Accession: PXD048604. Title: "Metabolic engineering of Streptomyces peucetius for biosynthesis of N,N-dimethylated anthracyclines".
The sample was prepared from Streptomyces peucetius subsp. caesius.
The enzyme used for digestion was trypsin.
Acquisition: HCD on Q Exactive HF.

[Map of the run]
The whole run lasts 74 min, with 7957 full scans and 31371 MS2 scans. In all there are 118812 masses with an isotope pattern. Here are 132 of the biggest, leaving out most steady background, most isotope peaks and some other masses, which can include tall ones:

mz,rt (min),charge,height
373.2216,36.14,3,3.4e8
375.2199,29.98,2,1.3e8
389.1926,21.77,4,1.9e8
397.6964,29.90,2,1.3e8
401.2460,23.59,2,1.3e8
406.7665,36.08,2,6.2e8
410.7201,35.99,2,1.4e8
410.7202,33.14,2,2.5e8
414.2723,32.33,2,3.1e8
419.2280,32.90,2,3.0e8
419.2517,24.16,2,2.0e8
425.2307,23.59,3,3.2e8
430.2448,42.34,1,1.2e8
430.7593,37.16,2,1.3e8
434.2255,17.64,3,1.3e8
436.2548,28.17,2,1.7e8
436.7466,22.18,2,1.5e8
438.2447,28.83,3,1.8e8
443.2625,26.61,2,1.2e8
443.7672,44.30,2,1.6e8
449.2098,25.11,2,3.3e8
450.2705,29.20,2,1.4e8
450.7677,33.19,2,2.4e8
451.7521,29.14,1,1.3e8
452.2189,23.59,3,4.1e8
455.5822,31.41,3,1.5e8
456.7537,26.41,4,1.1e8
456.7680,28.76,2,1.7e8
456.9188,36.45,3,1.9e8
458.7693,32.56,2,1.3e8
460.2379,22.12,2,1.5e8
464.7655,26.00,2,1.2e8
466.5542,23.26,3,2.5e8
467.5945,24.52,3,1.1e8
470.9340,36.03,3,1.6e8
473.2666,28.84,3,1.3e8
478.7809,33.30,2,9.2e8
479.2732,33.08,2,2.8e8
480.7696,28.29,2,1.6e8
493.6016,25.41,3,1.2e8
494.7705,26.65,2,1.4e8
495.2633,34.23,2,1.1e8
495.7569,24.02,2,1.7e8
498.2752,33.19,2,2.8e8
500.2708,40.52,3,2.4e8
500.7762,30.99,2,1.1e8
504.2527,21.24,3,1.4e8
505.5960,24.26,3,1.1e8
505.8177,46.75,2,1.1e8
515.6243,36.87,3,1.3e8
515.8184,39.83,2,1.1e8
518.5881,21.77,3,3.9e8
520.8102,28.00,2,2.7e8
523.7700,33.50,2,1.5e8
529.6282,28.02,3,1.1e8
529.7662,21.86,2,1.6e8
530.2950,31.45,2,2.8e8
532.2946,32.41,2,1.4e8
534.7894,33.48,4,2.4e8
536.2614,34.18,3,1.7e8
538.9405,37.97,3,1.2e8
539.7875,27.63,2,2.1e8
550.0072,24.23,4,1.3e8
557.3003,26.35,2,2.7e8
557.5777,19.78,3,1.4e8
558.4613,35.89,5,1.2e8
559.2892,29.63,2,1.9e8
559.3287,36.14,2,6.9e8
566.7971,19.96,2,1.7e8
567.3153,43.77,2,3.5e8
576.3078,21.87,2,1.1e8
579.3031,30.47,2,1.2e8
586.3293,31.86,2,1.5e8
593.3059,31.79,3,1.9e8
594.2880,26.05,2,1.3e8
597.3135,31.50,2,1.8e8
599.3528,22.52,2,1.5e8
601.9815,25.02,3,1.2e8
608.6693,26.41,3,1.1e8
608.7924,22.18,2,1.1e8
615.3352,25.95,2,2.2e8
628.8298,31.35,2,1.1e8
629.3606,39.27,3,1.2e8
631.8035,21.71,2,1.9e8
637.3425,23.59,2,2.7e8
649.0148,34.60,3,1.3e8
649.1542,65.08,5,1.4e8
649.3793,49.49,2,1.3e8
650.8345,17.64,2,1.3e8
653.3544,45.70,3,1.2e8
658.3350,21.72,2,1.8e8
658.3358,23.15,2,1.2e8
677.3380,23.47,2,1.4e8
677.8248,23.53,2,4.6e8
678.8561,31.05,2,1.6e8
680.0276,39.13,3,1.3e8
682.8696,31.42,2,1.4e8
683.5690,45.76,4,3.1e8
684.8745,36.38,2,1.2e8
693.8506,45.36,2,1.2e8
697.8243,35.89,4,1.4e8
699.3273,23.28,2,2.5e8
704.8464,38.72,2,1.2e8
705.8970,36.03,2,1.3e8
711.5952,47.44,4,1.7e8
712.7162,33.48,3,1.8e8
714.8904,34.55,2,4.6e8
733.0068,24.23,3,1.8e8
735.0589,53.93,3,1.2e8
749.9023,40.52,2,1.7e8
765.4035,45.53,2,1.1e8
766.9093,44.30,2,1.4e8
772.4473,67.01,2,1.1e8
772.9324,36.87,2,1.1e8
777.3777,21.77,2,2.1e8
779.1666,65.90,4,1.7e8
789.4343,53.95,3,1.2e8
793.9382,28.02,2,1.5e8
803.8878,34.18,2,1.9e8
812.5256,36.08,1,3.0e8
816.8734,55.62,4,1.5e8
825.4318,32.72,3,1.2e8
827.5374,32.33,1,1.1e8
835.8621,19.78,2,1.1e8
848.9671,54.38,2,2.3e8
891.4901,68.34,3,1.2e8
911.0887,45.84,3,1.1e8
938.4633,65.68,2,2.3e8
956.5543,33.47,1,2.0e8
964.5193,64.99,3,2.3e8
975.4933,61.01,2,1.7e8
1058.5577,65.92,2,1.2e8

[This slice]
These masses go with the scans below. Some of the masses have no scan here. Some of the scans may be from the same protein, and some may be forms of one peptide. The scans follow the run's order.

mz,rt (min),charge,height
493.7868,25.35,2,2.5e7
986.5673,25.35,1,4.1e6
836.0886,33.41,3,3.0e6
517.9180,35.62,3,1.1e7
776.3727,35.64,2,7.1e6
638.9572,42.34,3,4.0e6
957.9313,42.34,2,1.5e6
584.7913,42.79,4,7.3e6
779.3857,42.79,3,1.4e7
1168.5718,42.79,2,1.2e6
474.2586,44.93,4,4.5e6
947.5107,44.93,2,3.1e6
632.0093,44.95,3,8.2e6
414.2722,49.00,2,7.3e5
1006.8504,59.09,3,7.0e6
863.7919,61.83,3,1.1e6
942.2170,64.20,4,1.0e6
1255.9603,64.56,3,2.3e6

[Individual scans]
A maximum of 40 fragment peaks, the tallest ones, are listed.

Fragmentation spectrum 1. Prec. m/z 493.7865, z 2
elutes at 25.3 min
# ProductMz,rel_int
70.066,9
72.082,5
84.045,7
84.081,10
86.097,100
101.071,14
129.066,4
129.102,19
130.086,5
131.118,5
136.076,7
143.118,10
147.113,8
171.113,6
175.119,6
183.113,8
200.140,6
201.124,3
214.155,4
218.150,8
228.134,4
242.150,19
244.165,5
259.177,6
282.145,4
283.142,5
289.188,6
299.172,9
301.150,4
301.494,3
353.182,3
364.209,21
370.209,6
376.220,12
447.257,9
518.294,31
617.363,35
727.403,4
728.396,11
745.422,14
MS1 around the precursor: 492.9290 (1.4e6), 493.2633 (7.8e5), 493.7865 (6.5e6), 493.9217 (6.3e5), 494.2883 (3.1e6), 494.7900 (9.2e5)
Assigned peaks: 86.097 imm L/I, 617.363 y7, 518.294 y6, 364.209 y8-18^2, 242.150 b3, 129.102 y1-18, 745.422 y8, 101.071 a2, 376.220 y4, 728.396 y8-17, 84.081 imm K-17, 143.118 int. GI-28, 447.257 y5, 299.172 int. GIQ, 147.113 y1, 218.150 y2, 84.045 imm Q-17, 200.140 y2-18, 370.209 b4, 171.113 int. GI, 289.188 y3, 72.082 imm V, 130.086 y1-17, 301.150 int. AASA, 214.155 a3, 129.066 b2, 228.134 int. QV, 353.182 b4-17, 201.124 y2-17
Best candidate: AGIQVAASAAK 0.99

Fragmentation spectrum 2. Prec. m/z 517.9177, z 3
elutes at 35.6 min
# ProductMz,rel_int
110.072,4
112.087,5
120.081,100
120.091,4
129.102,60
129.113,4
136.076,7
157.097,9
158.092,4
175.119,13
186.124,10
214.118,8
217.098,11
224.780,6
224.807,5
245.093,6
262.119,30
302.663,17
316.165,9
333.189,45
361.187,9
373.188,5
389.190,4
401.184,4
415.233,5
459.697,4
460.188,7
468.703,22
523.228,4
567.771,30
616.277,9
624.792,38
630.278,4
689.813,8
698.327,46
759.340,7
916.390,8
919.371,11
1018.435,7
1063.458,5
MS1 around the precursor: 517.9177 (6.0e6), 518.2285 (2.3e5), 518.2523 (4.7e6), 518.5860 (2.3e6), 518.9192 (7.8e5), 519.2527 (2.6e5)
Assigned peaks: 120.081 imm F, 129.102 a2, 698.327 y12^2, 333.189 y3, 624.792 y11^2, 262.119 int. FN, 567.771 y10^2, 468.703 y8^2, 302.663 y5^2, 175.119 y1, 919.371 y8-17, 186.124 int. NV-28, 157.097 b2, 361.187 int. VFN, 616.277 y11-17^2, 316.165 y3-17, 214.118 int. NV, 689.813 y12-17^2, 1018.435 y9-17, 460.188 y8-17^2, 112.087 imm R-17, 129.113 imm R, 158.092 y1-17, 401.184 b4-17, 459.697 y8-18^2
Best candidate: GVFNVVC(+57.02)GDRDTGR 0.99

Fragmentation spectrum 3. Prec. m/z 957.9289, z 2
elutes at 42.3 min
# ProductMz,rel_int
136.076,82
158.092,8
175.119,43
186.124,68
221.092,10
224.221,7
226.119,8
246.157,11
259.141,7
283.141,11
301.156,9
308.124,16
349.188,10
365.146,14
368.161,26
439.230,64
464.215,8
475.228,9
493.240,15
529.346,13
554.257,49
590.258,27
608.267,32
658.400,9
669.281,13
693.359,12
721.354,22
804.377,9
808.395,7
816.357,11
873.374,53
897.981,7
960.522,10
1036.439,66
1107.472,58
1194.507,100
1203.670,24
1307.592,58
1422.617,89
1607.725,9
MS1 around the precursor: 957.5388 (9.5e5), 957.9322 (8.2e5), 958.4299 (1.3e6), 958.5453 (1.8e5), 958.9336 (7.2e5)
Assigned peaks: 1194.507 y10, 1422.617 y12, 136.076 imm Y, 186.124 int. GK, 1036.439 y8, 439.230 y3, 1107.472 y9, 1307.592 y11, 873.374 y7, 554.257 y4, 175.119 y1, 608.267 b6, 590.258 b6-18, 368.161 int. YGF, 721.354 b7, 308.124 b3, 493.240 b5, 365.146 b4, 669.281 y5, 693.359 a7, 816.357 y6, 221.092 int. GY, 349.188 int. YGK, 804.377 y14^2, 475.228 b5-18, 1607.725 y14, 464.215 int. YGKD, 158.092 y1-17, 259.141 y2-17
Best candidate: SGYGKDLSAYGFDDYTR 0.99

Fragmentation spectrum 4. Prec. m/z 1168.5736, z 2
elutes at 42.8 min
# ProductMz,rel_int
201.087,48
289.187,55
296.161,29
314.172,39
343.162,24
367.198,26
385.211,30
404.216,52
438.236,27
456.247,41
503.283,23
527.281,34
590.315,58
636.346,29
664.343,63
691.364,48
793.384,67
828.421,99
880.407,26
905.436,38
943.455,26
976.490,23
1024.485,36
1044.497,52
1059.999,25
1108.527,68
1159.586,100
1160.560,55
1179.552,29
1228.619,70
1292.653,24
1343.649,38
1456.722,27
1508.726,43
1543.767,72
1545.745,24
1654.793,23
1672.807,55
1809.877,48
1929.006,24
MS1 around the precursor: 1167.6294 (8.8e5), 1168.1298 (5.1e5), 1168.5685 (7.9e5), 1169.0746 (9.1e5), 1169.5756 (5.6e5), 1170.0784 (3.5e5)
Assigned peaks: 828.421 y8, 1543.767 y15, 1228.619 y12, 1108.527 b11, 793.384 b8, 664.343 b7, 590.315 y6, 1672.807 y16, 289.187 y3, 404.216 y4, 1044.497 y10, 691.364 y7, 1809.877 y17, 201.087 b2, 1508.726 b15, 456.247 b5, 314.172 b3, 1343.649 y13, 905.436 y17^2, 1024.485 b20^2, 527.281 b6, 385.211 b4, 296.161 b3-18, 636.346 a7, 1456.722 y14, 438.236 b5-18, 367.198 b4-18, 943.455 y9, 1059.999 b21^2, 1292.653 b13, 503.283 y5, 1654.793 y16-18
Best candidate: EALAAAHESLDALTDHTSVDAAK 0.99

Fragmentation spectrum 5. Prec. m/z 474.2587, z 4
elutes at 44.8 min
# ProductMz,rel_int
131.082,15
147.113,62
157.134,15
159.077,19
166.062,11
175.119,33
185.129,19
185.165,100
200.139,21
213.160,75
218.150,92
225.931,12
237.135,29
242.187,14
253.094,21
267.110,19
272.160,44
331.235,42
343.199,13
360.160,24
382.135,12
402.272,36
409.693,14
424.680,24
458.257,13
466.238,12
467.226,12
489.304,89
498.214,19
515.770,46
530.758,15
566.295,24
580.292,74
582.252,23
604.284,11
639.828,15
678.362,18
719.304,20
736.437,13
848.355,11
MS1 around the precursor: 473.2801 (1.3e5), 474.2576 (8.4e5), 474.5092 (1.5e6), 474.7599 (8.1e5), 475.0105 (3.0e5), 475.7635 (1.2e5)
Assigned peaks: 185.165 a2, 218.150 y2, 489.304 y5, 213.160 b2, 580.292 b10^2, 147.113 y1, 515.770 b9^2, 272.160 int. SAL, 331.235 y3, 402.272 y4, 237.135 int. VH, 200.139 y2-18, 253.094 int. HD, 159.077 int. SA, 185.129 int. AL, 267.110 int. HE, 131.082 int. SA-28, 157.134 int. AL-28, 343.199 int. SALA, 458.257 b8^2, 382.135 int. HDE, 467.226 int. HESI
Best candidate: VLVHESIHDEFVSALAK 0.99

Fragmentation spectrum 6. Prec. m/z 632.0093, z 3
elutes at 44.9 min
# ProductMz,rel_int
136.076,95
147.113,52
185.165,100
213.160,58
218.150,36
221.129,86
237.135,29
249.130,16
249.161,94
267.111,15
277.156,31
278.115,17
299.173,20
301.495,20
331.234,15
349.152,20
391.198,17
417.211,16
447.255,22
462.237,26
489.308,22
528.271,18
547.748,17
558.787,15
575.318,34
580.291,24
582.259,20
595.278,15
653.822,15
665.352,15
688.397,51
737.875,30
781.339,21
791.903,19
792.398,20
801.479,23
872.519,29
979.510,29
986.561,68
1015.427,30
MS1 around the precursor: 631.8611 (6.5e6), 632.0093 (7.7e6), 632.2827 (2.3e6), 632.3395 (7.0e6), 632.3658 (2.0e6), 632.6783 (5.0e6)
Same neutral mass as scan 5, at another charge and at about the same time. Shared peaks include that scan's b2, b10^2, y1, y2, y3 and y5.
Assigned peaks: 185.165 a2, 213.160 b2, 147.113 y1, 218.150 y2, 737.875 b13-18^2, 979.510 y9, 580.291 b10^2, 489.308 y5, 792.398 y14^2 isotope, 791.903 y14^2, 528.271 y14^3, 331.234 y3, 558.787 y10^2, 653.822 b11^2
Best candidate: VLVHESIHDEFVSALAK 0.99
Looks chimeric with: IYNALLQAAASK (2+, m/z 631.86): 277.156 b2, 391.198 b3, 447.255 y5, 462.237 b4, 575.318 b5, 688.397 y7, 801.479 y8, 872.519 y9, 986.561 y10

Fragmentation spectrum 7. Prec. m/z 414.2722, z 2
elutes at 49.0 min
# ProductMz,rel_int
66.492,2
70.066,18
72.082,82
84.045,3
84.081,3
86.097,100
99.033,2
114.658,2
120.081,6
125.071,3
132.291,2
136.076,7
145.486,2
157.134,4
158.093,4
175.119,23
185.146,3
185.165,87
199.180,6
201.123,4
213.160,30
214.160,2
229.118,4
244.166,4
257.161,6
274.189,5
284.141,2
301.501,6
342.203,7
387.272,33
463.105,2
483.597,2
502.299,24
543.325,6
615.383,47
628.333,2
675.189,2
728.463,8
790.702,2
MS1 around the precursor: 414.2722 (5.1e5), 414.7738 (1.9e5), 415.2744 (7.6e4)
Assigned peaks: 86.097 imm L/I, 185.165 a2, 72.082 imm V, 615.383 y5, 387.272 y3, 213.160 b2, 502.299 y4, 175.119 y1, 728.463 y6, 342.203 int. LLD, 257.161 y2-17, 274.189 y2, 201.123 int. LD-28, 229.118 int. LD, 158.093 y1-17
Best candidate: VLLDLVR 0.98

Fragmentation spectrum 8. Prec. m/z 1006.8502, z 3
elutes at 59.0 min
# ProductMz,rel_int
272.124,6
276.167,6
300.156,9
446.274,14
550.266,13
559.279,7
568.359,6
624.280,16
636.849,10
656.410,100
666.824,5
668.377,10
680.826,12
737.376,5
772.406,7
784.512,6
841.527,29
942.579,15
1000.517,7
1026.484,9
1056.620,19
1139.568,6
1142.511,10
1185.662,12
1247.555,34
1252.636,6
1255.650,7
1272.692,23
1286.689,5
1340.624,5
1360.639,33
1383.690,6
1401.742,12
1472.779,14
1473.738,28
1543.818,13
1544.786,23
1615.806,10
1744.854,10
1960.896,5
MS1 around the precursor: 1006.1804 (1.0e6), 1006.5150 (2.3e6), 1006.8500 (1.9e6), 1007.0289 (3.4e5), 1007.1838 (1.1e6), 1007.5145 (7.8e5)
Assigned peaks: 656.410 y6, 1247.555 b11, 1360.639 b12, 841.527 y8, 1473.738 b13, 1272.692 y12, 1544.786 b14, 1056.620 y10, 624.280 b11^2, 942.579 y9, 1472.779 y14, 446.274 y4, 1543.818 y15, 1185.662 y11, 680.826 b12^2, 1401.742 y13, 1744.854 b16, 636.849 y12^2, 1615.806 b15, 300.156 b3, 1000.517 precursor-17^3, 1255.650 y12-17, 772.406 y15^2, 276.167 y2, 784.512 y7, 272.124 int. AAE, 1960.896 b18, 737.376 b13^2
Best candidate: IADAFEERAEDLIAAESENTGKPIGLTR with an M+2 precursor 0.50 or IADAFEERAEDLIAAESENTGKPLGLTR with an M+2 precursor 0.50
The I/L forms fit the peaks equally well.

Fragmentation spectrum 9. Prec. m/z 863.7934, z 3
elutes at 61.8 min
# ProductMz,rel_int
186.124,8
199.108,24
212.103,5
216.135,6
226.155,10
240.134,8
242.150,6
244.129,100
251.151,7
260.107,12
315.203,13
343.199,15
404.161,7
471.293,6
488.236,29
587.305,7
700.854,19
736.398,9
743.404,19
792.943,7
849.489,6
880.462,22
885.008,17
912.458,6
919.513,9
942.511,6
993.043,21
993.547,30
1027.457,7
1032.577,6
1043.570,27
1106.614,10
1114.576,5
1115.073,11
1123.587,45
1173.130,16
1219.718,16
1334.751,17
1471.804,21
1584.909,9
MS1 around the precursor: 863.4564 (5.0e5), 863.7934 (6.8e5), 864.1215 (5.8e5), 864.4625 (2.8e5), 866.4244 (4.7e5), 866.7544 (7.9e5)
Assigned peaks: 244.129 b3, 1123.587 y19^2, 993.547 y8, 488.236 y4, 1043.570 y18^2, 880.462 y7, 1471.804 y12, 993.043 y17^2, 743.404 y6, 1334.751 y11, 885.008 y15^2, 1173.130 y20^2, 1219.718 y10, 343.199 b4, 315.203 a4, 260.107 int. VC(+57.02), 1115.073 y19-17^2, 226.155 int. PK, 1584.909 y13, 736.398 y12^2, 792.943 y13^2, 587.305 y5, 251.151 int. LH, 216.135 a3, 849.489 y14^2, 942.511 y16^2, 1114.576 y19-18^2
Best candidate: SGVVC(+57.02)TTDALLHDLLLHRVPKDE with an M+1 precursor 0.99

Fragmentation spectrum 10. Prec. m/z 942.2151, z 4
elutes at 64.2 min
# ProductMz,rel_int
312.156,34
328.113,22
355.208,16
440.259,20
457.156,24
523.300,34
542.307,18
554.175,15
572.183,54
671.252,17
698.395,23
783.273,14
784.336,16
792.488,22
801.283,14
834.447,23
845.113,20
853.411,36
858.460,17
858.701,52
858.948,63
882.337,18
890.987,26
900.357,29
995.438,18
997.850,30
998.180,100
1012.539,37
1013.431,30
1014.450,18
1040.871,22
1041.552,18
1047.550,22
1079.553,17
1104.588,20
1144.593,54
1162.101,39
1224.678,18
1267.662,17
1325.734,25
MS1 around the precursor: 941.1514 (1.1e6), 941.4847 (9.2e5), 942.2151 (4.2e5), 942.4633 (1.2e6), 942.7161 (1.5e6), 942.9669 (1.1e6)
Assigned peaks: 572.183 int. PDDED, 1162.101 y21^2, 523.300 y5, 1013.431 b10, 900.357 b9, 890.987 y16^2, 1325.734 y12, 457.156 int. PDDE, 834.447 y15^2, 328.113 int. PDD, 1047.550 y19^2, 792.488 y7, 845.113 y23^3, 1104.588 y20^2, 995.438 b10-18, 882.337 b9-18, 1224.678 y11, 671.252 int. PDDEDV, 355.208 y3, 783.273 b8-18, 801.283 b8
Best candidate: TGAPDDEDVLYGPLN(+0.98)NANQLDQVTGFIDRLPAHAK 0.50 or TGAPDDEDVLYGPLNNAN(+0.98)QLDQVTGFIDRLPAHAK 0.20 or TGAPDDEDVLYGPLNN(+0.98)ANQLDQVTGFIDRLPAHAK 0.15 or anything else 0.15
The doubt is over which residue is modified.

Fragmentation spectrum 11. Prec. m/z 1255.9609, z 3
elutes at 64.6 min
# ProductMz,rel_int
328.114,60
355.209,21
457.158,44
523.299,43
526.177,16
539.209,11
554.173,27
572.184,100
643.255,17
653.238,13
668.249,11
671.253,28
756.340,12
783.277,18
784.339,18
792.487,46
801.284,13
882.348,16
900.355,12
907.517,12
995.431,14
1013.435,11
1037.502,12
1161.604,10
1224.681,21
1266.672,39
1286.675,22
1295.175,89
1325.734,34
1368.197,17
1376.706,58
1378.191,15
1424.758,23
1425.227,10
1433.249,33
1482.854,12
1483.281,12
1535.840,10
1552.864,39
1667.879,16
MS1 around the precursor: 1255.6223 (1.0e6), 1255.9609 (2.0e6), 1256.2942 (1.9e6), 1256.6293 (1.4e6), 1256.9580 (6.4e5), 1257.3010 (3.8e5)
Assigned peaks: 572.184 int. PDDED, 1295.175 y24^2, 328.114 int. PDD, 1376.706 y25^2, 792.487 y7, 457.158 int. PDDE, 523.299 y5, 1266.672 y23^2, 1552.864 y14, 1325.734 y12, 1433.249 y26^2, 671.253 int. PDDEDV, 1424.758 y26-17^2, 1286.675 y24-17^2, 1224.681 y11, 355.209 y3, 783.277 b8-18, 1368.197 y25-17^2, 1667.879 y15, 882.348 b9-18, 995.431 b10-18, 801.284 b8, 900.355 b9, 907.517 y8, 668.249 b7-18, 1013.435 b10, 539.209 b6-18, 1161.604 y21^2, 1535.840 y14-17
Best candidate: TGAPDDEDVLYGPLNNANQLDQVTGFIDRLPAHAK with an M+1 precursor 0.90

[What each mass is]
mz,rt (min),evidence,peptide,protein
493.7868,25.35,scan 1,AGIQVAASAAK,Gamma-aminobutyraldehyde dehydrogenase (A0ABY6ICG6)
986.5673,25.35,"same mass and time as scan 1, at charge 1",AGIQVAASAAK,Gamma-aminobutyraldehyde dehydrogenase (A0ABY6ICG6)
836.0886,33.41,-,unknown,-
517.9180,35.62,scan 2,GVFNVVC(+57.02)GDRDTGR,Gamma-aminobutyraldehyde dehydrogenase (A0ABY6ICG6)
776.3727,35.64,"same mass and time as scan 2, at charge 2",GVFNVVC(+57.02)GDRDTGR,Gamma-aminobutyraldehyde dehydrogenase (A0ABY6ICG6)
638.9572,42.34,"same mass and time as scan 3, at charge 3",SGYGKDLSAYGFDDYTR,Gamma-aminobutyraldehyde dehydrogenase (A0ABY6ICG6)
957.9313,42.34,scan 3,SGYGKDLSAYGFDDYTR,Gamma-aminobutyraldehyde dehydrogenase (A0ABY6ICG6)
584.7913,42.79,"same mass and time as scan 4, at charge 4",EALAAAHESLDALTDHTSVDAAK,-
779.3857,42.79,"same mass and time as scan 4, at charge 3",EALAAAHESLDALTDHTSVDAAK,-
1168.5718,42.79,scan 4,EALAAAHESLDALTDHTSVDAAK,-
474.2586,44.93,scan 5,VLVHESIHDEFVSALAK,Gamma-aminobutyraldehyde dehydrogenase (A0ABY6ICG6)
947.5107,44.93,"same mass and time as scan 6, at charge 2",VLVHESIHDEFVSALAK,Gamma-aminobutyraldehyde dehydrogenase (A0ABY6ICG6)
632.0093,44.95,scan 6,VLVHESIHDEFVSALAK,Gamma-aminobutyraldehyde dehydrogenase (A0ABY6ICG6)
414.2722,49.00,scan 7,VLLDLVR,-
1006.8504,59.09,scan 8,IADAFEERAEDLIAAESENTGKPIGLTR with an M+2 precursor (I or L uncertain),Gamma-aminobutyraldehyde dehydrogenase (A0ABY6ICG6)
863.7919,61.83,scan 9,SGVVC(+57.02)TTDALLHDLLLHRVPKDE with an M+1 precursor,-
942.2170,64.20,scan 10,TGAPDDEDVLYGPLN(+0.98)NANQLDQVTGFIDRLPAHAK (site uncertain),Gamma-aminobutyraldehyde dehydrogenase (A0ABY6ICG6)
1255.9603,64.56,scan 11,TGAPDDEDVLYGPLNNANQLDQVTGFIDRLPAHAK with an M+1 precursor,Gamma-aminobutyraldehyde dehydrogenase (A0ABY6ICG6)

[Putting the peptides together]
- Scans 1, 2, 3, 5, 6, 8, 10 and 11: 6 peptides of Gamma-aminobutyraldehyde dehydrogenase (OGH68_26705, A0ABY6ICG6). These scans cover residues 76-103, 201-214, 233-243, 291-307, 314-348 and 453-469 of its 479 residues.